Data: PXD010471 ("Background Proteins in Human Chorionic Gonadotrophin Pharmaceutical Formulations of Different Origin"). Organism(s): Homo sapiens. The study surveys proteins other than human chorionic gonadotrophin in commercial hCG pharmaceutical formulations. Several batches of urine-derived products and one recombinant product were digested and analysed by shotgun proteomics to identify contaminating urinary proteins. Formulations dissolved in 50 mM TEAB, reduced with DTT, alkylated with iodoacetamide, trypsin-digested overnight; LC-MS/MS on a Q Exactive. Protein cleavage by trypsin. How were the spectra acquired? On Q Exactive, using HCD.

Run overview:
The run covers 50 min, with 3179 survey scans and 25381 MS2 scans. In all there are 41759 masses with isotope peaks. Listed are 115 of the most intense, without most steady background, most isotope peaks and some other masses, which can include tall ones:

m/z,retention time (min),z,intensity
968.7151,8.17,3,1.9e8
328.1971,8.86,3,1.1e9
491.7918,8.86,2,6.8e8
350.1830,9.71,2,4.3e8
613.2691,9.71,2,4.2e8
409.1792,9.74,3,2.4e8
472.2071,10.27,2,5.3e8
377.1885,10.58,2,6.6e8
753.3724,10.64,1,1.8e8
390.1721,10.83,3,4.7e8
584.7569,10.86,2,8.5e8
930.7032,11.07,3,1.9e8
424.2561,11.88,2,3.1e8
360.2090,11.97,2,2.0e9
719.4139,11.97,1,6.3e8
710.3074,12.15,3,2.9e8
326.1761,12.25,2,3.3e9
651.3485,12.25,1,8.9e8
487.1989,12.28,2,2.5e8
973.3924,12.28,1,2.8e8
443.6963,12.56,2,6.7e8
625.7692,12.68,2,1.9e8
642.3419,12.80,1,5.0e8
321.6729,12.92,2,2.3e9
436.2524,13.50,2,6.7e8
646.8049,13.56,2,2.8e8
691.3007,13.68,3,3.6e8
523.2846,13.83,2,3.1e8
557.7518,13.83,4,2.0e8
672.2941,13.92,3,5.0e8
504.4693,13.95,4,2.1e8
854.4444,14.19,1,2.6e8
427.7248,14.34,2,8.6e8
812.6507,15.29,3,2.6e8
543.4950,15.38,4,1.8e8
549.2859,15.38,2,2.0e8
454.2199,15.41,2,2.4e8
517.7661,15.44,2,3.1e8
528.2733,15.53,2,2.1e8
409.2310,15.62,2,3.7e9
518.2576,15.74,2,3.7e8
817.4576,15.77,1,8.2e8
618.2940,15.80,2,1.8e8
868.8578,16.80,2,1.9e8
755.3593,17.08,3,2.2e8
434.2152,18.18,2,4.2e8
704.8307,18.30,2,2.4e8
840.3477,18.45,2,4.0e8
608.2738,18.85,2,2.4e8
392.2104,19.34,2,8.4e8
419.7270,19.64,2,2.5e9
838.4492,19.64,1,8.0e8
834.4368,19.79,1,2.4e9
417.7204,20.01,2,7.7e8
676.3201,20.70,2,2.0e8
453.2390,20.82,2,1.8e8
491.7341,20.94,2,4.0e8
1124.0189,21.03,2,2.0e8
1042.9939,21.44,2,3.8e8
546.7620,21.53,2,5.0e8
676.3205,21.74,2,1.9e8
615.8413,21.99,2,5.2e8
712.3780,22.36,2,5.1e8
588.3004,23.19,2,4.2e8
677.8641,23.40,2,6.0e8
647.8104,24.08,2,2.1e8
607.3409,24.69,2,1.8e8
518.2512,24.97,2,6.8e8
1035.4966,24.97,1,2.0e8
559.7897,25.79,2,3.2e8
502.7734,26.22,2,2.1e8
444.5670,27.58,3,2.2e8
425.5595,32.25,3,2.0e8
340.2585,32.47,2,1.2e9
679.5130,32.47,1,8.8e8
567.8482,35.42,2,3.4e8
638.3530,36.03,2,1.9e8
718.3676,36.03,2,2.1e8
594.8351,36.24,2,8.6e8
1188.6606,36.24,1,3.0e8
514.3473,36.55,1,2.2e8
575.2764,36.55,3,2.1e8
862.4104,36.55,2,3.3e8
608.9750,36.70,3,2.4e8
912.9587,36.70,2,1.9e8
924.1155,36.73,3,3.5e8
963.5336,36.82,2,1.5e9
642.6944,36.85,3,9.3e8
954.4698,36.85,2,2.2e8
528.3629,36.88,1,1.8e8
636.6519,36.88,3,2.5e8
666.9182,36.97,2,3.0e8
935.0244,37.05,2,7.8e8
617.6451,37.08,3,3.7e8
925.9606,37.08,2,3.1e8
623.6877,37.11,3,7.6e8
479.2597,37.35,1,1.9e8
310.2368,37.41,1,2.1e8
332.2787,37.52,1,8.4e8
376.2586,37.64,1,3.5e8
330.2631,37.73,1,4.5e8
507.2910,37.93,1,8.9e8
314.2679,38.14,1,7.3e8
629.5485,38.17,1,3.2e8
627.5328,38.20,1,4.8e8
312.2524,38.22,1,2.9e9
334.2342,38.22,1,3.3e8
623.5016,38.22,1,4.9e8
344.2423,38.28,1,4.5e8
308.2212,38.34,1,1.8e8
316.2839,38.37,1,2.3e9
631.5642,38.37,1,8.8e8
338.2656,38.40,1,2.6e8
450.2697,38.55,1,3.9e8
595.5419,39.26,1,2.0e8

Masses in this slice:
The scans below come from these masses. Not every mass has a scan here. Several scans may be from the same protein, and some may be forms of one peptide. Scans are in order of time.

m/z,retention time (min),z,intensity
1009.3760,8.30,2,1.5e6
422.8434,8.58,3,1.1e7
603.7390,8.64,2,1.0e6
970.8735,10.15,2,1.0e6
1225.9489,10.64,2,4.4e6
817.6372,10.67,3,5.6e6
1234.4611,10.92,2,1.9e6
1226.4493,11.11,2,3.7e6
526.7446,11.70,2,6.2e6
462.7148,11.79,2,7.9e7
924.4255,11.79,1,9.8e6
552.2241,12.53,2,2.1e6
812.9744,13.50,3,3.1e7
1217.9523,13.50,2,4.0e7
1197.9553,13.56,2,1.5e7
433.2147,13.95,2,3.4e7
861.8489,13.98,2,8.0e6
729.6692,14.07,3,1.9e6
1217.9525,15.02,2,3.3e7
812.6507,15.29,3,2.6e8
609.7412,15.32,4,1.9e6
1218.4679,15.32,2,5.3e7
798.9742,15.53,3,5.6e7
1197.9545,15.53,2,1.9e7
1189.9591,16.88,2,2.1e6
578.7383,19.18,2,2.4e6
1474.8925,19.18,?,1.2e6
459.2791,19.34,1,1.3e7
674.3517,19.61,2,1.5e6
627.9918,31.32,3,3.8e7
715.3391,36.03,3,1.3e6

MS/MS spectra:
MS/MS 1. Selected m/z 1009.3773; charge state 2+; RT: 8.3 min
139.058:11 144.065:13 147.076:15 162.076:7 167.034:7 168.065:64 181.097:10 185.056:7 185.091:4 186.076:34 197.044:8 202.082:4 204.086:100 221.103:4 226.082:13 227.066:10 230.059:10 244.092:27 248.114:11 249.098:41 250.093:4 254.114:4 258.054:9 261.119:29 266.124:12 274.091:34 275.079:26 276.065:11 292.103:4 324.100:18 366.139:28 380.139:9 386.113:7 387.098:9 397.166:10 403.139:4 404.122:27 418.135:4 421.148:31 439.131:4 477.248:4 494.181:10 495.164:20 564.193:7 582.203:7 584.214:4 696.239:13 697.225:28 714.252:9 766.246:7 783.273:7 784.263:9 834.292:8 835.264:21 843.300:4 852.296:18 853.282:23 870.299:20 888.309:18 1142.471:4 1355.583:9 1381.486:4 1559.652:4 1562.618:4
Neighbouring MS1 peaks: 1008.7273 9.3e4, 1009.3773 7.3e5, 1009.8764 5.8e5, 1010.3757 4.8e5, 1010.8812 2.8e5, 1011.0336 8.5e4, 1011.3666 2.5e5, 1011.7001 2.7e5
Labelled peaks:
| m/z | ion |
|---|---|
| 147.076 | y1 |
| 244.092 | y2-17 |
| 248.114 | b2-18 |
| 249.098 | b2-17 |
| 261.119 | y2 |
| 266.124 | b2 |
| 380.139 | b3-17 |
| 397.166 | b3 |
| 403.139 | y3-18 |
| 404.122 | y3-17 |
| 421.148 | y3 |
| 494.181 | b4-18 |
| 495.164 | b4-17 |
| 582.203 | b5-17 |
| 584.214 | y4 |
| 696.239 | b6-18 |
| 697.225 | b6-17 |
| 714.252 | b6 |
| 783.273 | b7-18 |
| 784.263 | b7-17 |
| 870.299 | b8-18 |
| 888.309 | b8 |
Candidate sequences:
#1 QHMDSDSSPSSSSTYC[Carbamidomethyl]NQ (prob. 90%)

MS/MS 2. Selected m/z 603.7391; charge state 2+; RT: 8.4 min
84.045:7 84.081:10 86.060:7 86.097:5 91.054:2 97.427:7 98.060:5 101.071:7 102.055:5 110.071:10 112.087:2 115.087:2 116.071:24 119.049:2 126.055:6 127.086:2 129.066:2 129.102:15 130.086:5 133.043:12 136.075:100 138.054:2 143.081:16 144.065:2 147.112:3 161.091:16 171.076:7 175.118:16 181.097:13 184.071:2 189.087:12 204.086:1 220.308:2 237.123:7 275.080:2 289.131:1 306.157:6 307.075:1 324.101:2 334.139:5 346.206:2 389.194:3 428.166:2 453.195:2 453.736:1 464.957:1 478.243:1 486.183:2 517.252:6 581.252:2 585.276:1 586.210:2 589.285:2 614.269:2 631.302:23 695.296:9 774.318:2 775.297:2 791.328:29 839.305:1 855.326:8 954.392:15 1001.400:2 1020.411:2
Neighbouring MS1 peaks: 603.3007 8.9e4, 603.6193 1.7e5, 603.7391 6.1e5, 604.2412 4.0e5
Labelled peaks:
| m/z | ion |
|---|---|
| 84.045 | Imm-Q-17 |
| 101.071 | Imm-Q |
| 112.087 | Imm-R-17 |
| 133.043 | Imm-C(cam) |
| 136.075 | Imm-Y |
| 161.091 | a2 |
| 171.076 | b2-18 |
| 175.118 | y1 |
| 189.087 | b2 |
| 289.131 | y2-17 |
| 306.157 | y2 |
| 334.139 | b3-18 |
| 389.194 | y3-64 |
| 428.166 | y6^2+ |
| 453.195 | y3 |
| 517.252 | y4-64 |
| 581.252 | y4 |
| 695.296 | y5 |
| 791.328 | y6-64 |
| 855.326 | y6 |
| 954.392 | y7-64 |
Candidate sequences:
#1 STYC[Carbamidomethyl]NQM[Oxidation]MR (prob. 98%)

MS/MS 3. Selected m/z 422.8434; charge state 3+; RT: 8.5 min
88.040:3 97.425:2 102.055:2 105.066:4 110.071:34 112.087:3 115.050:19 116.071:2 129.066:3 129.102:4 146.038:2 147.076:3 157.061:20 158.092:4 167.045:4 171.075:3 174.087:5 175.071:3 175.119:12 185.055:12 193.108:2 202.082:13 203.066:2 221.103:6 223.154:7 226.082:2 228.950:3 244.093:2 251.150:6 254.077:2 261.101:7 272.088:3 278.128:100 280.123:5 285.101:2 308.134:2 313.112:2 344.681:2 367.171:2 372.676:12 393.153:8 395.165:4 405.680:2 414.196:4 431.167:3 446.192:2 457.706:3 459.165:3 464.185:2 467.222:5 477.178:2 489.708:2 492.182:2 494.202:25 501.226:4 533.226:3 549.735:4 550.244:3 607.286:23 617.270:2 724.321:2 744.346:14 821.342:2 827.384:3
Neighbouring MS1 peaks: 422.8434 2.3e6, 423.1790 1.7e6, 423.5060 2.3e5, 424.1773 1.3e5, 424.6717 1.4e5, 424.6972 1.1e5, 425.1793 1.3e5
Labelled peaks:
| m/z | ion |
|---|---|
| 88.040 | Imm-D |
| 110.071 | Imm-H |
| 112.087 | Imm-R-17 |
| 147.076 | SS-28 internal |
| 157.061 | SS-18 internal |
| 158.092 | y1-17 |
| 174.087 | a2 |
| 175.071 | SS internal |
| 175.119 | y1 |
| 185.055 | b2-17 |
| 202.082 | b2 |
| 223.154 | HI-28 internal |
| 251.150 | HI internal |
| 261.101 | y2-17 |
| 272.088 | b3-17 |
| 278.128 | y2 |
| 285.101 | M[Oxidation]H internal |
| 372.676 | y6^2+ |
| 393.153 | y3 |
| 414.196 | y7-64^2+ |
| 446.192 | y7^2+ |
| 459.165 | SSM[Oxidation]H internal |
| 467.222 | HITD internal |
| 477.178 | y4-17 |
| 489.708 | y8^2+ |
| 494.202 | y4 |
| 501.226 | y9-64^2+ |
| 533.226 | y9^2+ |
| 607.286 | y5 |
| 744.346 | y6 |
| 827.384 | y7-64 |
Candidate sequences:
#1 SNSSM[Oxidation]HITDCR (prob. 99%)

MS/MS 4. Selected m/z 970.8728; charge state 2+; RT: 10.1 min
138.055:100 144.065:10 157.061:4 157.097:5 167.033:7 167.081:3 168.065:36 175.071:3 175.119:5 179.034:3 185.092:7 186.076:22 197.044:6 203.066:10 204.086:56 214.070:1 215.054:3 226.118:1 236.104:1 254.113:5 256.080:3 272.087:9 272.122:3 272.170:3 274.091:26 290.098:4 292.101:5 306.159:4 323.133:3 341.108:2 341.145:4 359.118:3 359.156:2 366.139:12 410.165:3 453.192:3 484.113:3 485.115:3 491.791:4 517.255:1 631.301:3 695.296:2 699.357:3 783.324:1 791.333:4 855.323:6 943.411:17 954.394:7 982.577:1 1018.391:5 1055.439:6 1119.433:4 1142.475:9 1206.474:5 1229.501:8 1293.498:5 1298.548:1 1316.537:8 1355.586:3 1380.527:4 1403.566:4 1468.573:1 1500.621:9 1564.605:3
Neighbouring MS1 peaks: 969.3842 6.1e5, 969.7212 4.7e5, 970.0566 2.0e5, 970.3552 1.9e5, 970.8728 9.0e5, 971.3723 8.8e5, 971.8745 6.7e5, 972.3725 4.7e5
Relative to scan 2, this peptide measures about 734.27 Da heavier. Shared peaks include that scan's y1, y2, y3, y5 and y6.
Labelled peaks:
| m/z | ion |
|---|---|
| 175.071 | a2 |
| 175.119 | y1 |
| 203.066 | b2 |
| 272.087 | b3-18 |
| 290.098 | b3 |
| 306.159 | y2 |
| 359.118 | b4-18 |
| 453.192 | y3 |
| 517.255 | y4-64 |
| 695.296 | y5 |
| 855.323 | y6 |
| 954.394 | y7-64 |
| 1018.391 | y7 |
| 1055.439 | y8-64 |
| 1119.433 | y8 |
| 1142.475 | y9-64 |
| 1206.474 | y9 |
| 1229.501 | y10-64 |
| 1293.498 | y10 |
| 1316.537 | y11-64 |
| 1380.527 | y11 |
| 1403.566 | y12-64 |
| 1500.621 | y13-64 |
| 1564.605 | y13 |
Candidate sequences:
#1 SDSSPSSSSTYC[Carbamidomethyl]NQM[Oxidation]MR (prob. 85%)

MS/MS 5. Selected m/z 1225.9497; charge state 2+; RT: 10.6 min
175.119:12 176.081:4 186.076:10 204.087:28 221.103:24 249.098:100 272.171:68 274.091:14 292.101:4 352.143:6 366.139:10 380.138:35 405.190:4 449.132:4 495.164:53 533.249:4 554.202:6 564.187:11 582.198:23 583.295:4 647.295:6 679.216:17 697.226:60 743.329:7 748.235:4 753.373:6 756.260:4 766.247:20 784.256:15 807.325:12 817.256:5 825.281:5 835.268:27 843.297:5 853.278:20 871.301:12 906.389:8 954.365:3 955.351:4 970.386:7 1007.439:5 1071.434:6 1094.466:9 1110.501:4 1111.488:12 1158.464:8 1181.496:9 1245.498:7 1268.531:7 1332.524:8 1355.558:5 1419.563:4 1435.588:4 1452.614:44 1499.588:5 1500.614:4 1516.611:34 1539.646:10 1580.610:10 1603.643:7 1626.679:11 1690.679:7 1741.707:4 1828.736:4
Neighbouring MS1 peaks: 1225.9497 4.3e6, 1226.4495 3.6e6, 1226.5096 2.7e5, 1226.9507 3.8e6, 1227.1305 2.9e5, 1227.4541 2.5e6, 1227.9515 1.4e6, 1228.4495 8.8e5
Labelled peaks:
| m/z | ion |
|---|---|
| 175.119 | y1 |
| 221.103 | a2 |
| 249.098 | b2 |
| 352.143 | a3 |
| 380.138 | b3 |
| 405.190 | y3-64 |
| 449.132 | MDSD internal |
| 495.164 | b4 |
| 533.249 | y4-64 |
| 554.202 | a5 |
| 564.187 | b5-18 |
| 582.198 | b5 |
| 647.295 | y5-64 |
| 679.216 | b6-18 |
| 697.226 | b6 |
| 756.260 | a7 |
| 766.247 | b7-18 |
| 784.256 | b7 |
| 807.325 | y6-64 |
| 853.278 | b8-18 |
| 970.386 | y7-64 |
| 1071.434 | y8-64 |
| 1158.464 | y9-64 |
| 1245.498 | y10-64 |
| 1332.524 | y11-64 |
| 1419.563 | y12-64 |
| 1516.611 | y13-64 |
| 1603.643 | y14-64 |
| 1690.679 | y15-64 |
Candidate sequences:
#1 [Gln->pyro-Glu]-QHMDSDSSPSSSSTYC[Carbamidomethyl]NQM[Oxidation]M[Oxidation]R (prob. 90%)

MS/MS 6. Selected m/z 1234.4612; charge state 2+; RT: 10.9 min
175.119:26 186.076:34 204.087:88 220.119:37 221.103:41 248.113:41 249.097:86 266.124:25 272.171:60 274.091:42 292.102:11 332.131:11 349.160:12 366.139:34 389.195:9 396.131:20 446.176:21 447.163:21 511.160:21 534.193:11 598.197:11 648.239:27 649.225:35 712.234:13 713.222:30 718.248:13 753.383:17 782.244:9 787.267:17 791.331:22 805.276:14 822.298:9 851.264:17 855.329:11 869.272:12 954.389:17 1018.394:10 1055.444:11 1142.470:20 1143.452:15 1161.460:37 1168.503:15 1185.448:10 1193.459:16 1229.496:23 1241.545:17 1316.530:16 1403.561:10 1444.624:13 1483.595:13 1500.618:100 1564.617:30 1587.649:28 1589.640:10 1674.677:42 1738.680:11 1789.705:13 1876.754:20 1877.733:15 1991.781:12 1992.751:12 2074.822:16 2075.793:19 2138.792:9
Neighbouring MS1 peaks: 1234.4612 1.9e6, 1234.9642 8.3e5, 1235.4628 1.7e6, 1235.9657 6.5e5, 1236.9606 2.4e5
Labelled peaks:
| m/z | ion |
|---|---|
| 175.119 | y1 |
| 248.113 | b2-18 |
| 249.097 | b2-17 |
| 266.124 | b2 |
| 349.160 | b3-64 |
| 389.195 | y3-64 |
| 396.131 | b3-17 |
| 511.160 | b4-17 |
| 598.197 | b5-17 |
| 712.234 | b6-18 |
| 713.222 | b6-17 |
| 791.331 | y6-64 |
| 855.329 | y6 |
| 954.389 | y7-64 |
| 1018.394 | y7 |
| 1055.444 | y8-64 |
| 1142.470 | y9-64 |
| 1229.496 | y10-64 |
| 1316.530 | y11-64 |
| 1403.561 | y12-64 |
| 1500.618 | y13-64 |
| 1564.617 | y13 |
| 1587.649 | y14-64 |
| 1674.677 | y15-64 |
| 1738.680 | y15 |
| 1789.705 | y16-64 |
| 2138.792 | y19-64 |
Candidate sequences:
#1 QHM[Oxidation]DSDSSPSSSSTYC[Carbamidomethyl]NQM[Oxidation]MR (prob. 50%)
#2 QHM[Oxidation]DSDSSPSSSSTYC[Carbamidomethyl]NQMM[Oxidation]R (prob. 40%)
The peaks do not settle the modification site.

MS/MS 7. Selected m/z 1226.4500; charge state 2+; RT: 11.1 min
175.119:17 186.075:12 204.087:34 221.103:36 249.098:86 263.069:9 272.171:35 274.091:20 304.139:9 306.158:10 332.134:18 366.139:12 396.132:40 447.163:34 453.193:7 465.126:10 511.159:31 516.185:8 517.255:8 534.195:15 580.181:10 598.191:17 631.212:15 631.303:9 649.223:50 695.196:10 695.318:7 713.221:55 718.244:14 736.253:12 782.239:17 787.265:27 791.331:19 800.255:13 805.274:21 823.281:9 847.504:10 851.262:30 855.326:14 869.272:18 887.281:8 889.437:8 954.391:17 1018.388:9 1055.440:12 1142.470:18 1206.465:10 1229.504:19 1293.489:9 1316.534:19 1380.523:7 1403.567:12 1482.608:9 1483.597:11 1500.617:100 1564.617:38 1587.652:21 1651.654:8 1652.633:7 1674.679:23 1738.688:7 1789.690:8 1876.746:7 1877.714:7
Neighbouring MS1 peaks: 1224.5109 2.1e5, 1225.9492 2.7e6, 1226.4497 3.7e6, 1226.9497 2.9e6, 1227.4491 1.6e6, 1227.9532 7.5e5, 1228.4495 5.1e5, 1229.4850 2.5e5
Relative to scan 4, the neutral mass is about 511.15 Da heavier. Shared peaks include scan 4's y2, y3, y6, y7, y9, y10, y11 and y13.
Labelled peaks:
| m/z | ion |
|---|---|
| 175.119 | y1 |
| 249.098 | b2-17 |
| 306.158 | y2 |
| 453.193 | y3 |
| 517.255 | y4-64 |
| 791.331 | y6-64 |
| 855.326 | y6 |
| 954.391 | y7-64 |
| 1018.388 | y7 |
| 1055.440 | y8-64 |
| 1142.470 | y9-64 |
| 1206.465 | y9 |
| 1229.504 | y10-64 |
| 1293.489 | y10 |
| 1316.534 | y11-64 |
| 1380.523 | y11 |
| 1403.567 | y12-64 |
| 1500.617 | y13-64 |
| 1564.617 | y13 |
| 1587.652 | y14-64 |
| 1651.654 | y14 |
| 1674.679 | y15-64 |
| 1738.688 | y15 |
| 1876.746 | y17-64 |
Candidate sequences:
#1 QHMDSDSSPSSSSTYC[Carbamidomethyl]NQM[Oxidation]MR (prob. 80%)
#2 QHMDSDSSPSSSSTYC[Carbamidomethyl]NQMM[Oxidation]R (prob. 5%)
The peaks do not settle the modification site.

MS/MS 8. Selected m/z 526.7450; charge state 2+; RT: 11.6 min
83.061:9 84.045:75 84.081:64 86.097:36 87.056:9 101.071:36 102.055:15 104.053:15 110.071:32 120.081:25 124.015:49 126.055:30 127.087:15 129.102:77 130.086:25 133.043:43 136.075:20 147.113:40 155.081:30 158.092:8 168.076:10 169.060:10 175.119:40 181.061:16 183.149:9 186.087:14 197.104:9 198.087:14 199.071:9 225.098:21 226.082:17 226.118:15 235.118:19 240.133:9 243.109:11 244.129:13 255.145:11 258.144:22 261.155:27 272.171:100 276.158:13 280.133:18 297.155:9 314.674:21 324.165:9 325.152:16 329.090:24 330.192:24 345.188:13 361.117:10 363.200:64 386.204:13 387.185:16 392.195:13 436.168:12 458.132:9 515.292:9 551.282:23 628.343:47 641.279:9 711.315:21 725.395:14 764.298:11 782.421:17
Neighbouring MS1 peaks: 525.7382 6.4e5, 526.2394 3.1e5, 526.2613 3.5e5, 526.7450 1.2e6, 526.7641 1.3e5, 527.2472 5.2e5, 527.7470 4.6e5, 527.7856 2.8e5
Labelled peaks:
| m/z | ion |
|---|---|
| 84.045 | Imm-E-18 |
| 84.081 | Imm-K-17 |
| 87.056 | Imm-N |
| 101.071 | a1 |
| 102.055 | Imm-E |
| 120.081 | Imm-F |
| 129.102 | y1-18 |
| 130.086 | y1-17 |
| 133.043 | Imm-C(cam) |
| 147.113 | y1 |
| 225.098 | b2-18 |
| 226.082 | b2-17 |
| 243.109 | b2 |
| 258.144 | y2-18 |
| 276.158 | y2 |
| 324.165 | b3-18 |
| 325.152 | b3-17 |
| 386.204 | y3-18 |
| 387.185 | y3-17 |
| 436.168 | C[Carbamidomethyl]FQ internal |
| 551.282 | y4 |
| 711.315 | y5 |
Candidate sequences:
#1 QNVC[Carbamidomethyl]FQEK (prob. 99%)

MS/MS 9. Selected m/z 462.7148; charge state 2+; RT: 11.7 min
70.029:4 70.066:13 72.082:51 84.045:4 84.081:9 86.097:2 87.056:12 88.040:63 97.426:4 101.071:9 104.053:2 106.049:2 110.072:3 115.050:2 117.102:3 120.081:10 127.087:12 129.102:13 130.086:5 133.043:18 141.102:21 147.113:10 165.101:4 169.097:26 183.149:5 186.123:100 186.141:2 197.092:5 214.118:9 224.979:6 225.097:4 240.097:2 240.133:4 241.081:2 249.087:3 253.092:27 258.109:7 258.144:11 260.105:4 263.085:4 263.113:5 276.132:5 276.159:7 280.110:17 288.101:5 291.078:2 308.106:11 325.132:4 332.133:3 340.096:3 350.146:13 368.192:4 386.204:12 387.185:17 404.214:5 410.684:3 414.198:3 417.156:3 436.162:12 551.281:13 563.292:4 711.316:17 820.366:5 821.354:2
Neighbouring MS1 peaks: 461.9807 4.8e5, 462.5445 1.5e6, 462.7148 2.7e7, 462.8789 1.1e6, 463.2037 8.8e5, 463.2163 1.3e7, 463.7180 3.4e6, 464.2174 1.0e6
Compared with scan 8, the neutral mass is about 128.06 Da lighter. Recurring here: that scan's y1, y2, y4 and y5.
Labelled peaks:
| m/z | ion |
|---|---|
| 72.082 | Imm-V |
| 84.045 | Imm-E-18 |
| 84.081 | Imm-K-17 |
| 87.056 | a1 |
| 101.071 | Imm-Q |
| 120.081 | Imm-F |
| 129.102 | y1-18 |
| 130.086 | y1-17 |
| 133.043 | Imm-C(cam) |
| 147.113 | y1 |
| 186.123 | a2 |
| 197.092 | b2-17 |
| 214.118 | b2 |
| 240.097 | QE-18 internal |
| 258.109 | QE internal |
| 258.144 | y2-18 |
| 260.105 | VC[Carbamidomethyl] internal |
| 276.132 | FQ internal |
| 276.159 | y2 |
| 280.110 | C[Carbamidomethyl]F-28 internal |
| 308.106 | C[Carbamidomethyl]F internal |
| 386.204 | y3-18 |
| 387.185 | y3-17 |
| 404.214 | y3 |
| 436.162 | C[Carbamidomethyl]FQ internal |
| 551.281 | y4 |
| 711.316 | y5 |
Candidate sequences:
#1 NVC[Carbamidomethyl]FQEK (prob. 99%)

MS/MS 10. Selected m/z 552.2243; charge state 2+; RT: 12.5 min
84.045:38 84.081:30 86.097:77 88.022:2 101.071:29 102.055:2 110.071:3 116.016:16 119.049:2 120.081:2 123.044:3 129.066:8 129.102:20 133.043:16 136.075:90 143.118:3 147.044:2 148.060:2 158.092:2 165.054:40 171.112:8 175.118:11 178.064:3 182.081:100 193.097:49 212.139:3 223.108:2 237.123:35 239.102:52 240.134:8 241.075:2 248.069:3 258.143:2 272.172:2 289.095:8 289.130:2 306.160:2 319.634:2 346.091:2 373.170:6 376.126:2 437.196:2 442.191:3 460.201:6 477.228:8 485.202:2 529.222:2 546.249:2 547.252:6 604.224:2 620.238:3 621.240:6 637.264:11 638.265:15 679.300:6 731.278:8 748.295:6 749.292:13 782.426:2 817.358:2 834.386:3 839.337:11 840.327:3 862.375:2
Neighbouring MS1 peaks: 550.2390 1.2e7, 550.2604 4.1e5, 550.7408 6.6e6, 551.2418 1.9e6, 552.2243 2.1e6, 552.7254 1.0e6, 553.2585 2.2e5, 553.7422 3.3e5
Labelled peaks:
| m/z | ion |
|---|---|
| 84.045 | Imm-Q-17 |
| 101.071 | Imm-Q |
| 133.043 | Imm-C(cam) |
| 136.075 | Imm-Y |
| 158.092 | y1-17 |
| 175.118 | y1 |
| 237.123 | a2 |
| 289.130 | y2-17 |
| 306.160 | y2 |
| 437.196 | y3 |
| 679.300 | y5 |
| 839.337 | y6 |
Candidate sequences:
#1 TYC[Carbamidomethyl]NQMMR (prob. 65%)

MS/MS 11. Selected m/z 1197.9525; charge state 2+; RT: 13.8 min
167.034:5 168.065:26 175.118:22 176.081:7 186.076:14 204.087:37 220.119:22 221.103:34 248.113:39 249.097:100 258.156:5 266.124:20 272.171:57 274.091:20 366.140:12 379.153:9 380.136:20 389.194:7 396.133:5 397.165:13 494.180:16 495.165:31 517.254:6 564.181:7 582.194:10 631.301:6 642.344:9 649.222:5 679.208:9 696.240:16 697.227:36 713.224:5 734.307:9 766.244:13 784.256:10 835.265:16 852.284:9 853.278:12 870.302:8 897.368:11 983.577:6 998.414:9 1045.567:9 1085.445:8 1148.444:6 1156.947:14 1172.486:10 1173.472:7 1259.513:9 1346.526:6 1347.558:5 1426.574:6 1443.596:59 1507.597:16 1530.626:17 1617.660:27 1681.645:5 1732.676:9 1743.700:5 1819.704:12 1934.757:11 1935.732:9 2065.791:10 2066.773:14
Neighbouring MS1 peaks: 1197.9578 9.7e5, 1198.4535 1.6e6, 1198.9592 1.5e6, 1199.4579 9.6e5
Labelled peaks:
| m/z | ion |
|---|---|
| 175.118 | y1 |
| 248.113 | b2-18 |
| 249.097 | b2-17 |
| 266.124 | b2 |
| 379.153 | b3-18 |
| 380.136 | b3-17 |
| 389.194 | y3-64 |
| 397.165 | b3 |
| 494.180 | b4-18 |
| 495.165 | b4-17 |
| 517.254 | y4-64 |
| 582.194 | b5-17 |
| 696.240 | b6-18 |
| 697.227 | b6-17 |
| 734.307 | y6-64 |
| 784.256 | b7-17 |
| 870.302 | b8-18 |
| 897.368 | y7-64 |
| 998.414 | y8-64 |
| 1085.445 | y9-64 |
| 1172.486 | y10-64 |
| 1259.513 | y11-64 |
| 1443.596 | y13-64 |
| 1507.597 | y13 |
| 1530.626 | y14-64 |
| 1617.660 | y15-64 |
| 1681.645 | y15 |
| 1732.676 | y16-64 |
| 2065.791 | y19-64 |
Candidate sequences:
#1 QHMDSDSSPSSSSTYCNQM[Oxidation]MR (prob. 40%)
#2 QHMDSDSSPSSSSTYCNQMM[Oxidation]R (prob. 35%)
#3 QHMDSDSSP[Oxidation]SSSSTYCNQMMR (prob. 10%)
The peaks do not settle the modification site.

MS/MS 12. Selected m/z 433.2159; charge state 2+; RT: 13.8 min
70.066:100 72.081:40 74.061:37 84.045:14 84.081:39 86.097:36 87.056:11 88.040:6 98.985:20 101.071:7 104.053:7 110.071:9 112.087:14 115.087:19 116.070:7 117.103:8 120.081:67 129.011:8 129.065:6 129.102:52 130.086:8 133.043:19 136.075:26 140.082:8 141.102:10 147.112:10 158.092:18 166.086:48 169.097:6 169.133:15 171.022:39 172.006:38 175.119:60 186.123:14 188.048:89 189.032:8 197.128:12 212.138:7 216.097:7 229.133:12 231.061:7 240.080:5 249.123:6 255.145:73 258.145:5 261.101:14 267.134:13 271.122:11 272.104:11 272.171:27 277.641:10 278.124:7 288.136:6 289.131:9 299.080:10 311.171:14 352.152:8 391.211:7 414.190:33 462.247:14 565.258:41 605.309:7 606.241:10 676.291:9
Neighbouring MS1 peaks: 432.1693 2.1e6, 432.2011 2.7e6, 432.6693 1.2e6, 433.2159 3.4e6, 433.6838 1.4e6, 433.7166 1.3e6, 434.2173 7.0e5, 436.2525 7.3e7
Labelled peaks: none
Candidate sequences: not identified

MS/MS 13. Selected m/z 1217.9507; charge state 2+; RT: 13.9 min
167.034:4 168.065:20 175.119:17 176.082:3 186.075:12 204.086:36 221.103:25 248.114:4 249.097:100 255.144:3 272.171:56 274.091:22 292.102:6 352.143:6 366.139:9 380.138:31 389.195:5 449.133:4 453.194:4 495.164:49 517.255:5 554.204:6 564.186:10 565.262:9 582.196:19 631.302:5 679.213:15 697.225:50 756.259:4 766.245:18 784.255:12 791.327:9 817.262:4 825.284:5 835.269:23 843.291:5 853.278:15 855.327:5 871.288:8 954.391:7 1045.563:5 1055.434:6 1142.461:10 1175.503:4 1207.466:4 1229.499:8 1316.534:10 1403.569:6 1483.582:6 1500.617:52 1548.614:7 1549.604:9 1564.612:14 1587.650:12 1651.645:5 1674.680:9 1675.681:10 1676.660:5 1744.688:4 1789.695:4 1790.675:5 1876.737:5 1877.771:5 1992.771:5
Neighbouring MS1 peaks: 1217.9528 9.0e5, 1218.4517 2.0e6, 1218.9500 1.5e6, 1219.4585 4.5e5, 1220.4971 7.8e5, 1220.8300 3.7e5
Compared with scan 5, the neutral mass is about 16.00 Da lighter. Recurring here: scan 5's b2, b3, b4, b5, b6, b7 and y1.
Labelled peaks:
| m/z | ion |
|---|---|
| 175.119 | y1 |
| 221.103 | a2 |
| 249.097 | b2 |
| 352.143 | a3 |
| 380.138 | b3 |
| 389.195 | y3-64 |
| 449.133 | MDSD internal |
| 453.194 | y3 |
| 495.164 | b4 |
| 517.255 | y4-64 |
| 554.204 | a5 |
| 564.186 | b5-18 |
| 582.196 | b5 |
| 679.213 | b6-18 |
| 697.225 | b6 |
| 756.259 | a7 |
| 766.245 | b7-18 |
| 784.255 | b7 |
| 791.327 | y6-64 |
| 843.291 | a8 |
| 853.278 | b8-18 |
| 855.327 | y6 |
| 871.288 | b8 |
| 954.391 | y7-64 |
| 1055.434 | y8-64 |
| 1229.499 | y10-64 |
| 1316.534 | y11-64 |
| 1403.569 | y12-64 |
| 1500.617 | y13-64 |
| 1564.612 | y13 |
| 1587.650 | y14-64 |
| 1651.645 | y14 |
| 1674.680 | y15-64 |
| 1675.681 | y15-64 M+1 |
| 1876.737 | y17-64 |
Candidate sequences:
#1 [Gln->pyro-Glu]-QHMDSDSSPSSSSTYC[Carbamidomethyl]NQM[Oxidation]MR (prob. 55%)
#2 [Gln->pyro-Glu]-QHMDSDSSPSSSSTYC[Carbamidomethyl]NQMM[Oxidation]R (prob. 45%)
The peaks do not settle the modification site.

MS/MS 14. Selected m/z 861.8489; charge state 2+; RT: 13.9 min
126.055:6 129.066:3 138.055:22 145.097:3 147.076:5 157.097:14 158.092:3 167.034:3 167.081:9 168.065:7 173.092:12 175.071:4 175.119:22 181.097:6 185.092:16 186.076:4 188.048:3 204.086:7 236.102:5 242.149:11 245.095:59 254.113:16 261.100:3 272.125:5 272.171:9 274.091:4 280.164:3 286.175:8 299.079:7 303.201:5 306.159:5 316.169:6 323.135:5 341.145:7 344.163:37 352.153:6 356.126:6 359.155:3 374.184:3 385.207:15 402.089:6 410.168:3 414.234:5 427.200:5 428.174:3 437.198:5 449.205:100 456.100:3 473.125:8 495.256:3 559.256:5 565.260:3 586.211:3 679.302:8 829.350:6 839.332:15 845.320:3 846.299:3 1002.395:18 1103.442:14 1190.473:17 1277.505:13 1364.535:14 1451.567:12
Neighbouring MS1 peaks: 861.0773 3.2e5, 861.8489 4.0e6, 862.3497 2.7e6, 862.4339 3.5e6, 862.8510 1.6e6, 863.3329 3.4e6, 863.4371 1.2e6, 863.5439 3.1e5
Labelled peaks:
| m/z | ion |
|---|---|
| 147.076 | a2 |
| 158.092 | y1-17 |
| 175.071 | b2 |
| 175.119 | y1 |
| 254.113 | b3-18 |
| 272.125 | b3 |
| 306.159 | y2 |
| 341.145 | b4-18 |
| 352.153 | STY internal |
| 359.155 | b4 |
| 428.174 | b5-18 |
| 437.198 | y3 |
| 565.260 | y4 |
| 679.302 | y5 |
| 839.332 | y6 |
| 1002.395 | y7 |
| 1103.442 | y8 |
| 1190.473 | y9 |
| 1277.505 | y10 |
| 1364.535 | y11 |
| 1451.567 | y12 |
Candidate sequences:
#1 SSPSSSSTYC[Carbamidomethyl]NQMMR (prob. 99%)

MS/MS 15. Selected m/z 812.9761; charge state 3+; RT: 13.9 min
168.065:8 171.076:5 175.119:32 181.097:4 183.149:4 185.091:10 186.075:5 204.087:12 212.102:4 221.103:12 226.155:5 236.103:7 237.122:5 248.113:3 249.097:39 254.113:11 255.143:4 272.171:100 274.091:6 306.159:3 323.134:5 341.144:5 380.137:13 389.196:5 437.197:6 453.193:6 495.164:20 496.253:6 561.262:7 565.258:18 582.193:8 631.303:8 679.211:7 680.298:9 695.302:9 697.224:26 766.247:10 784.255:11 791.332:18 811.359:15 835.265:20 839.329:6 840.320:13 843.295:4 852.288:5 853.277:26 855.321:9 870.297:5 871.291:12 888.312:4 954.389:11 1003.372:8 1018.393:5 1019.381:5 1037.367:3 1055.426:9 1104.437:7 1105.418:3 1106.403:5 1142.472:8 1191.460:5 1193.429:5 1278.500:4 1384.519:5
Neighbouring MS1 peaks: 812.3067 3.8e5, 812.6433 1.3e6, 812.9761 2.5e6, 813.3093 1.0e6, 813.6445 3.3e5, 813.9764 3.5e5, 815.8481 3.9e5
Compared with scan 1, the neutral mass is about 419.17 Da heavier. Recurring here: scan 1's b8. Shifted by that mass: scan 1's y2 to 680.298 (y5 here), y3 to 840.320 (y6 here), y4 to 1003.372 (y7 here).
Labelled peaks:
| m/z | ion |
|---|---|
| 175.119 | y1 |
| 248.113 | b2-18 |
| 249.097 | b2-17 |
| 306.159 | y2 |
| 380.137 | b3-17 |
| 437.197 | y3 |
| 495.164 | b4-17 |
| 565.258 | y4 |
| 582.193 | b5-17 |
| 680.298 | y5 |
| 697.224 | b6-17 |
| 784.255 | b7-17 |
| 840.320 | y6 |
| 870.297 | b8-18 |
| 871.291 | b8-17 |
| 888.312 | b8 |
| 1003.372 | y7 |
| 1104.437 | y8 |
| 1191.460 | y9 |
| 1278.500 | y10 |
Candidate sequences:
#1 QHMDSDSSPSSSSTYC[Carbamidomethyl]N[Deamidated]QMMR (prob. 95%)

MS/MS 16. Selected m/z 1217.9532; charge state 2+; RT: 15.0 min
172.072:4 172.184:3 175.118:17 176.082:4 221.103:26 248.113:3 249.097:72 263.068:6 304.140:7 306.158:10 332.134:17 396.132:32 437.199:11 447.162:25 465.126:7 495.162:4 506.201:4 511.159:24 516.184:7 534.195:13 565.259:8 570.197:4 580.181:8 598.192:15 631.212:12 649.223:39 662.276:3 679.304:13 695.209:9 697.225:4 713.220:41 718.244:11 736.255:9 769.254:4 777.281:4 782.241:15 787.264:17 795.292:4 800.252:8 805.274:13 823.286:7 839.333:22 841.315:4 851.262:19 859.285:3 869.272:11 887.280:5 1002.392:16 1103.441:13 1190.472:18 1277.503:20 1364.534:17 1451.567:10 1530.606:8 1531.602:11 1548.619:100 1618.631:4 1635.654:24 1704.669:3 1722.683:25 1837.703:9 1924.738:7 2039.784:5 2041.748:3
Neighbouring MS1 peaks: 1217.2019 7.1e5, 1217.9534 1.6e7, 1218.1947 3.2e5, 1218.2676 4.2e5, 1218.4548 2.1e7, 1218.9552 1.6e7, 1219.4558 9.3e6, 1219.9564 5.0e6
Relative to scan 15, the neutral mass is about 2.01 Da lighter. The peaks in common include that scan's y1, y2, y3 and y4.
Labelled peaks:
| m/z | ion |
|---|---|
| 175.118 | y1 |
| 221.103 | a2 |
| 249.097 | b2 |
| 263.068 | M[Oxidation]D internal |
| 306.158 | y2 |
| 332.134 | b3-64 |
| 396.132 | b3 |
| 437.199 | y3 |
| 447.162 | b4-64 |
| 465.126 | M[Oxidation]DSD internal |
| 511.159 | b4 |
| 534.195 | b5-64 |
| 565.259 | y4 |
| 570.197 | a5 |
| 580.181 | b5-18 |
| 598.192 | b5 |
| 649.223 | b6-64 |
| 662.276 | y5-17 |
| 679.304 | y5 |
| 695.209 | b6-18 |
| 713.220 | b6 |
| 736.255 | b7-64 |
| 782.241 | b7-18 |
| 800.252 | b7 |
| 823.286 | b8-64 |
| 839.333 | y6 |
| 859.285 | a8 |
| 869.272 | b8-18 |
| 887.280 | b8 |
| 1002.392 | y7 |
| 1103.441 | y8 |
| 1190.472 | y9 |
| 1277.503 | y10 |
| 1364.534 | y11 |
| 1451.567 | y12 |
| 1530.606 | y13-18 |
| 1531.602 | y13-17 |
| 1548.619 | y13 |
| 1618.631 | y14-17 |
| 1635.654 | y14 |
| 1704.669 | y15-18 |
| 1722.683 | y15 |
| 1837.703 | y16 |
| 1924.738 | y17 |
| 2039.784 | y18 |
Candidate sequences:
#1 [Gln->pyro-Glu]-QHM[Oxidation]DSDSSPSSSSTYC[Carbamidomethyl]NQMMR (prob. 99%)

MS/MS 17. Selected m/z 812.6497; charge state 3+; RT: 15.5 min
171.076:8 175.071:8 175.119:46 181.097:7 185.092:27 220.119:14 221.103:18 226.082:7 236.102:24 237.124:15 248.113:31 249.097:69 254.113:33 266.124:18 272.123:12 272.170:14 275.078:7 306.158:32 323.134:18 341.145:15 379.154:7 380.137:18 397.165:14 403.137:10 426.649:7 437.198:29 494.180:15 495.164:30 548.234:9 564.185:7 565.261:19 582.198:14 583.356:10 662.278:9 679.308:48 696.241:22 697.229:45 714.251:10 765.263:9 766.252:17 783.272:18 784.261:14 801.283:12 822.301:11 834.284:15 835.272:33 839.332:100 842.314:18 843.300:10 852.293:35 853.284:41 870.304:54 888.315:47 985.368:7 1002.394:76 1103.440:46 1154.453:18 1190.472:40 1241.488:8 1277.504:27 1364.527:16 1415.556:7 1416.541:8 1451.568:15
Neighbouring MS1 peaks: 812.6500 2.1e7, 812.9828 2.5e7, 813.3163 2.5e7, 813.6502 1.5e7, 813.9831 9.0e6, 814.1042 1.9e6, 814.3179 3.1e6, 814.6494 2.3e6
Compared with scan 15, this peptide measures about 0.98 Da lighter. The peaks in common include that scan's b8, y1, y2, y3 and y4. Moved by the same mass: scan 15's y5 to 679.308, y6 to 839.332, y7 to 1002.394, y8 to 1103.440, y9 to 1190.472.
Labelled peaks:
| m/z | ion |
|---|---|
| 175.071 | SS internal |
| 175.119 | y1 |
| 185.092 | SP internal |
| 248.113 | b2-18 |
| 249.097 | b2-17 |
| 254.113 | SSP-18 internal |
| 266.124 | b2 |
| 272.123 | SSP internal |
| 306.158 | y2 |
| 379.154 | b3-18 |
| 380.137 | b3-17 |
| 397.165 | b3 |
| 403.137 | C[Carbamidomethyl]NQ internal |
| 437.198 | y3 |
| 494.180 | b4-18 |
| 495.164 | b4-17 |
| 548.234 | y4-17 |
| 565.261 | y4 |
| 582.198 | b5-17 |
| 662.278 | y5-17 |
| 679.308 | y5 |
| 696.241 | b6-18 |
| 697.229 | b6-17 |
| 714.251 | b6 |
| 783.272 | b7-18 |
| 784.261 | b7-17 |
| 801.283 | b7 |
| 822.301 | y6-17 |
| 839.332 | y6 |
| 870.304 | b8-18 |
| 888.315 | b8 |
| 985.368 | b9 |
| 1002.394 | y7 |
| 1103.440 | y8 |
| 1190.472 | y9 |
| 1277.504 | y10 |
| 1364.527 | y11 |
| 1416.541 | b14-18 |
| 1451.568 | y12 |
Candidate sequences:
#1 QHMDSDSSPSSSSTYC[Carbamidomethyl]NQMMR (prob. 99%)

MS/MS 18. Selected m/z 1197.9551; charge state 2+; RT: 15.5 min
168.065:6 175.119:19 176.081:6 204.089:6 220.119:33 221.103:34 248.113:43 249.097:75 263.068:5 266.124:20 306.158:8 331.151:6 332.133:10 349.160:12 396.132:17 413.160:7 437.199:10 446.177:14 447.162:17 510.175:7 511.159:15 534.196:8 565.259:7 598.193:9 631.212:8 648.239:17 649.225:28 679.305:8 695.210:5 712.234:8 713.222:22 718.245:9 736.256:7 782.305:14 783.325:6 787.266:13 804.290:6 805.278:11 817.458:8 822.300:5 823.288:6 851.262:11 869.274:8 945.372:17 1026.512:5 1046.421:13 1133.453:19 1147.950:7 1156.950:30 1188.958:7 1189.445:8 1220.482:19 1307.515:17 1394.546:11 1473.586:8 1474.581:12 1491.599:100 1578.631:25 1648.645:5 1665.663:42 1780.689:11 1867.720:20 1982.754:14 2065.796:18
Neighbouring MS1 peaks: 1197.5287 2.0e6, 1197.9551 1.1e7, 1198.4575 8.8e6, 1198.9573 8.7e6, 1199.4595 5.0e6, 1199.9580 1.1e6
Against scan 16, this peptide measures about 40.00 Da lighter. The peaks in common include that scan's y1, y2, y3, y4 and y5.
Labelled peaks:
| m/z | ion |
|---|---|
| 175.119 | y1 |
| 248.113 | b2-18 |
| 249.097 | b2-17 |
| 263.068 | M[Oxidation]D internal |
| 266.124 | b2 |
| 306.158 | y2 |
| 349.160 | b3-64 |
| 396.132 | b3-17 |
| 413.160 | b3 |
| 437.199 | y3 |
| 510.175 | b4-18 |
| 511.159 | b4-17 |
| 565.259 | y4 |
| 598.193 | b5-17 |
| 679.305 | y5 |
| 712.234 | b6-18 |
| 713.222 | b6-17 |
| 782.305 | y6 |
| 945.372 | y7 |
| 1046.421 | y8 |
| 1133.453 | y9 |
| 1188.958 | parent-18^2+ |
| 1189.445 | parent-17^2+ |
| 1220.482 | y10 |
| 1307.515 | y11 |
| 1394.546 | y12 |
| 1473.586 | y13-18 |
| 1474.581 | y13-17 |
| 1491.599 | y13 |
| 1578.631 | y14 |
| 1648.645 | y15-17 |
| 1665.663 | y15 |
| 1780.689 | y16 |
| 1867.720 | y17 |
| 1982.754 | y18 |
| 2065.796 | y19-64 |
Candidate sequences:
#1 QHM[Oxidation]DSDSSPSSSSTYCNQMMR (prob. 99%)

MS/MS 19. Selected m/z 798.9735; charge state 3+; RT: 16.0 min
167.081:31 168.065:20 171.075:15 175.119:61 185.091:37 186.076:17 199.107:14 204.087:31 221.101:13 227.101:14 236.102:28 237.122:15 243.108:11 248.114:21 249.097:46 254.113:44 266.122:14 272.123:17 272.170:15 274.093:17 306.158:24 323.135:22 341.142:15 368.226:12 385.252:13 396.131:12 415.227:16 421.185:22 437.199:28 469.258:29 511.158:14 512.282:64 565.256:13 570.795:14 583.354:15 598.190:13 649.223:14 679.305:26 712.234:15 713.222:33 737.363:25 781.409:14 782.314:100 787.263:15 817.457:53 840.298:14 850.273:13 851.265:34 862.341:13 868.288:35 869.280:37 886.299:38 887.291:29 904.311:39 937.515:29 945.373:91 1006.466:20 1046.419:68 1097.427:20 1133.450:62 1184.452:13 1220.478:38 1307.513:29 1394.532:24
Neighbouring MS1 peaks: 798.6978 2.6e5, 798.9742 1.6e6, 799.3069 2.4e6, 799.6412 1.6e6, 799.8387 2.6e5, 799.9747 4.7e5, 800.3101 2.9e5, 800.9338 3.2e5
Same neutral mass as scan 18, in a different charge state and at about the same time. The peaks in common include that scan's y4, y5, y6, y7, y8, y9, y10 and y11.
Labelled peaks:
| m/z | ion |
|---|---|
| 167.081 | SP-18 internal |
| 175.119 | y1 |
| 185.091 | SP internal |
| 243.108 | NQ internal |
| 248.114 | b2-18 |
| 249.097 | b2-17 |
| 254.113 | SSP-18 internal |
| 266.122 | b2 |
| 272.123 | SSP internal |
| 306.158 | y2 |
| 396.131 | b3-17 |
| 437.199 | y3 |
| 511.158 | b4-17 |
| 565.256 | y4 |
| 598.190 | b5-17 |
| 679.305 | y5 |
| 712.234 | b6-18 |
| 713.222 | b6-17 |
| 782.314 | y6 |
| 886.299 | b8-18 |
| 904.311 | b8 |
| 945.373 | y7 |
| 1046.419 | y8 |
| 1133.450 | y9 |
| 1220.478 | y10 |
| 1307.513 | y11 |
Candidate sequences:
#1 QHM[Oxidation]DSDSSPSSSSTYCNQMMR (prob. 99%)

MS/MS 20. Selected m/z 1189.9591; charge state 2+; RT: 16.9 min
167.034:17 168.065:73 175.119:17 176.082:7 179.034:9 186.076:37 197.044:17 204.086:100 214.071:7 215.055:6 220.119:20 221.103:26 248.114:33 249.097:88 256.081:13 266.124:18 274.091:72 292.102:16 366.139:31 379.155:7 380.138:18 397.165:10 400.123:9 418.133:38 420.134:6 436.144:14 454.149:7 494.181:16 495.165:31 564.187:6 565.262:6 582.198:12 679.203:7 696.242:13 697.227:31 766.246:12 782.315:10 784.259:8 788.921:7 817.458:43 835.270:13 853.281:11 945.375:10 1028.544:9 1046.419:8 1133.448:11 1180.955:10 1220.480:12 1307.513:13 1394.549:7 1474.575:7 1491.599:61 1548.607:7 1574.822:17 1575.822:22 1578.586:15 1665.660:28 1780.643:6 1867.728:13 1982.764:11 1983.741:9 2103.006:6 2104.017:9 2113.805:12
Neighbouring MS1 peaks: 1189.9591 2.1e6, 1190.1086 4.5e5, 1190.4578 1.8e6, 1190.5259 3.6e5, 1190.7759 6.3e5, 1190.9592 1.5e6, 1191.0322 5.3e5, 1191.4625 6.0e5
Relative to scan 17, this peptide measures about 57.02 Da lighter. Recurring here: scan 17's b2, b3, y1 and y4. Shifted by that mass: scan 17's y6 to 782.315, y7 to 945.375, y8 to 1046.419, y9 to 1133.448, y10 to 1220.480.
Labelled peaks:
| m/z | ion |
|---|---|
| 175.119 | y1 |
| 248.114 | b2-18 |
| 249.097 | b2-17 |
| 266.124 | b2 |
| 379.155 | b3-18 |
| 380.138 | b3-17 |
| 397.165 | b3 |
| 494.181 | b4-18 |
| 495.165 | b4-17 |
| 565.262 | y4 |
| 582.198 | b5-17 |
| 696.242 | b6-18 |
| 697.227 | b6-17 |
| 782.315 | y6 |
| 784.259 | b7-17 |
| 945.375 | y7 |
| 1046.419 | y8 |
| 1133.448 | y9 |
| 1180.955 | parent-18^2+ |
| 1220.480 | y10 |
| 1307.513 | y11 |
| 1394.549 | y12 |
| 1474.575 | y13-17 |
| 1491.599 | y13 |
| 1665.660 | y15 |
| 1867.728 | y17 |
| 1982.764 | y18 |
| 2113.805 | y19 |
Candidate sequences:
#1 QHMDSDSSPSSSSTYCNQMMR (prob. 99%)

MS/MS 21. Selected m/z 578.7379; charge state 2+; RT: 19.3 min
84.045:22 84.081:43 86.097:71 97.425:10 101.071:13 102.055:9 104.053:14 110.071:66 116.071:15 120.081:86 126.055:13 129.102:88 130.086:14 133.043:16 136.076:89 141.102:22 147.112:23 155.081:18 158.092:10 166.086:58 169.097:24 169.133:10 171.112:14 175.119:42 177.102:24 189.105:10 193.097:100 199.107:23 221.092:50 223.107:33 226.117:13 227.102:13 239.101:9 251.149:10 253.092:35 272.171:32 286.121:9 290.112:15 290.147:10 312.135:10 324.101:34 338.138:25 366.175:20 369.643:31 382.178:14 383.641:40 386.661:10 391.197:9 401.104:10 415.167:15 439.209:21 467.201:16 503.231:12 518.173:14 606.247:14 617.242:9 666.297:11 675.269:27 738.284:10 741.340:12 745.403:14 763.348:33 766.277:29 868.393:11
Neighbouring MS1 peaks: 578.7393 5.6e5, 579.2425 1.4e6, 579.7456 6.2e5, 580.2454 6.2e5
Labelled peaks: none
Candidate sequences: no confident match

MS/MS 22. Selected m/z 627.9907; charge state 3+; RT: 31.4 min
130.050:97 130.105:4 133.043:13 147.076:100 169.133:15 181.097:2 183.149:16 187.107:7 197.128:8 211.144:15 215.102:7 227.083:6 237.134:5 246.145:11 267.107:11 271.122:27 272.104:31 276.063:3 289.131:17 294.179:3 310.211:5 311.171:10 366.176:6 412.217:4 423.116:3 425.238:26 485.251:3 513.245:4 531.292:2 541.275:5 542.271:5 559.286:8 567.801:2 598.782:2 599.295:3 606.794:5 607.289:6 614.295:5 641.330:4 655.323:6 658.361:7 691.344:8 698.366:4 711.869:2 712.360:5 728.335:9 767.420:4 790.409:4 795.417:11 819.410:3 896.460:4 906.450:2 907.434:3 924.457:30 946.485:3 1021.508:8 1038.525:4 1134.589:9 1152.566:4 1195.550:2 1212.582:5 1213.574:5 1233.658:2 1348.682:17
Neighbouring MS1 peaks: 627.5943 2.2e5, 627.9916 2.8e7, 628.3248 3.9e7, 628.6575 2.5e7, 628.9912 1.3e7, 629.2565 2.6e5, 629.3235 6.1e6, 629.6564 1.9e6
Labelled peaks:
| m/z | ion |
|---|---|
| 130.050 | y1-17 |
| 133.043 | a1 |
| 147.076 | y1 |
| 169.133 | PV-28 internal |
| 183.149 | PL-28 internal |
| 187.107 | VD-28 internal |
| 197.128 | PV internal |
| 211.144 | PL internal |
| 215.102 | VD internal |
| 237.134 | VH internal |
| 246.145 | y2 |
| 267.107 | HE internal |
| 271.122 | b2-18 |
| 272.104 | b2-17 |
| 289.131 | b2 |
| 310.211 | PLV internal |
| 311.171 | PVN internal |
| 366.176 | VHE internal |
| 412.217 | PVNT internal |
| 425.238 | PLVD internal |
| 485.251 | b4 |
| 513.245 | FVHE internal |
| 542.271 | b9^2+ |
| 559.286 | PVNTF internal |
| 599.295 | b5 |
| 606.794 | b10^2+ |
| 655.323 | b11^2+ |
| 711.869 | b12^2+ |
| 946.485 | b8 |
| 1195.550 | b10-17 |
| 1212.582 | b10 |
Candidate sequences:
#1 C[Carbamidomethyl]KPVNTFVHEPLVDVQ (prob. 99%)

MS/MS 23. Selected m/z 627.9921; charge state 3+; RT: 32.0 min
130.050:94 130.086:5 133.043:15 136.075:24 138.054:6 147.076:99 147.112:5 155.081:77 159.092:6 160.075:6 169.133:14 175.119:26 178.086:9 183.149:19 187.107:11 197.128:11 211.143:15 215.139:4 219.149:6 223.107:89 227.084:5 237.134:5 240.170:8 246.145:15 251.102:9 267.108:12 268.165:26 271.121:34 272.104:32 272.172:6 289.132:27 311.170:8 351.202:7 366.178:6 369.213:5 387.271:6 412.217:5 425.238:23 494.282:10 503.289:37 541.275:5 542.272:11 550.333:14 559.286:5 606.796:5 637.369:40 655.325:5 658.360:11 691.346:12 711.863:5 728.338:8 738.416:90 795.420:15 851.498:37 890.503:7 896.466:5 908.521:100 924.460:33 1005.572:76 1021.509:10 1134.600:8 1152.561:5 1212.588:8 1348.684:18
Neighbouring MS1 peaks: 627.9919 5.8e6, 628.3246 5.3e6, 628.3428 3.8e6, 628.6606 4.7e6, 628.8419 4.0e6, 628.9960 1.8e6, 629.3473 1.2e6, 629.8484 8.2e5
Same precursor as scan 22. Recurring here: scan 22's b2, b9^2+, b10, b10^2+, b11^2+, b12^2+, y1 and y2.
Labelled peaks:
| m/z | ion |
|---|---|
| 130.050 | y1-17 |
| 133.043 | a1 |
| 147.076 | y1 |
| 246.145 | y2 |
| 271.121 | b2-18 |
| 272.104 | b2-17 |
| 289.132 | b2 |
| 311.170 | PVN internal |
| 366.178 | VHE internal |
| 412.217 | PVNT internal |
| 425.238 | PLVD internal |
| 542.272 | b9^2+ |
| 559.286 | PVNTF internal |
| 606.796 | b10^2+ |
| 655.325 | b11^2+ |
| 658.360 | PVNTFV internal |
| 711.863 | b12^2+ |
| 1212.588 | b10 |
Candidate sequences:
#1 C[Carbamidomethyl]KPVNTFVHEPLVDVQ (prob. 90%)

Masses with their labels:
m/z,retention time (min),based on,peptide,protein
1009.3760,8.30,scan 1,QHMDSDSSPSSSSTYC[Carbamidomethyl]NQ,RNASE1
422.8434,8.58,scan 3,SNSSM[Oxidation]HITDCR,RNASE1
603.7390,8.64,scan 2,STYC[Carbamidomethyl]NQM[Oxidation]MR,RNASE1
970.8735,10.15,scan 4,SDSSPSSSSTYC[Carbamidomethyl]NQM[Oxidation]MR,RNASE1
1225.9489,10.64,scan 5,[Gln->pyro-Glu]-QHMDSDSSPSSSSTYC[Carbamidomethyl]NQM[Oxidation]M[Oxidation]R,RNASE1
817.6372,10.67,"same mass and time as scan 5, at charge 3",[Gln->pyro-Glu]-QHMDSDSSPSSSSTYC[Carbamidomethyl]NQM[Oxidation]M[Oxidation]R,RNASE1
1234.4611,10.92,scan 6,QHM[Oxidation]DSDSSPSSSSTYC[Carbamidomethyl]NQM[Oxidation]MR (site uncertain),RNASE1
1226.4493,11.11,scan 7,QHMDSDSSPSSSSTYC[Carbamidomethyl]NQM[Oxidation]MR (site uncertain),RNASE1
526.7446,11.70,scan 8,QNVC[Carbamidomethyl]FQEK,RNASE1
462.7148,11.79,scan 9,NVC[Carbamidomethyl]FQEK,RNASE1
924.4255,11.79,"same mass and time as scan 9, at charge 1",NVC[Carbamidomethyl]FQEK,RNASE1
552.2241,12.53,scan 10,TYC[Carbamidomethyl]NQMMR (uncertain),"RNASE1, if the peptide is right"
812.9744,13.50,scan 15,QHMDSDSSPSSSSTYC[Carbamidomethyl]N[Deamidated]QMMR,RNASE1
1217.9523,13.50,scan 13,[Gln->pyro-Glu]-QHMDSDSSPSSSSTYC[Carbamidomethyl]NQM[Oxidation]MR (site uncertain),RNASE1
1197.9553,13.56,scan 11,QHMDSDSSPSSSSTYCNQM[Oxidation]MR (site uncertain),RNASE1
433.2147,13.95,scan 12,unknown,-
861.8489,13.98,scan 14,SSPSSSSTYC[Carbamidomethyl]NQMMR,RNASE1
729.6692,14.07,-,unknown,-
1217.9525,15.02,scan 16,[Gln->pyro-Glu]-QHM[Oxidation]DSDSSPSSSSTYC[Carbamidomethyl]NQMMR,RNASE1
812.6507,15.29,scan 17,QHMDSDSSPSSSSTYC[Carbamidomethyl]NQMMR,RNASE1
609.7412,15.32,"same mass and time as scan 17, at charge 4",QHMDSDSSPSSSSTYC[Carbamidomethyl]NQMMR,RNASE1
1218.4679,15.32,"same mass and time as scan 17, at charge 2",QHMDSDSSPSSSSTYC[Carbamidomethyl]NQMMR,RNASE1
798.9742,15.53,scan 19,QHM[Oxidation]DSDSSPSSSSTYCNQMMR,RNASE1
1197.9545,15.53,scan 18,QHM[Oxidation]DSDSSPSSSSTYCNQMMR,RNASE1
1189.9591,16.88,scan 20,QHMDSDSSPSSSSTYCNQMMR,RNASE1
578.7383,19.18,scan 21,unknown,-
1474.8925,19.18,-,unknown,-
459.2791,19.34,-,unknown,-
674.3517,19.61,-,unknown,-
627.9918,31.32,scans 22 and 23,C[Carbamidomethyl]KPVNTFVHEPLVDVQ,RNASE1
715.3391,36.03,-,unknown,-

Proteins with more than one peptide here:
- Scans 1, 2, 3, 4, 5, 6, 7, 8, 9, 11, 13, 14, 15, 16, 17, 18, 19, 20, 22 and 23: 9 peptides of Ribonuclease pancreatic (RNASE1, P07998). These scans cover residues 39-59, 68-90 and 103-113 of its 156 residues. Scan 10 may belong here too.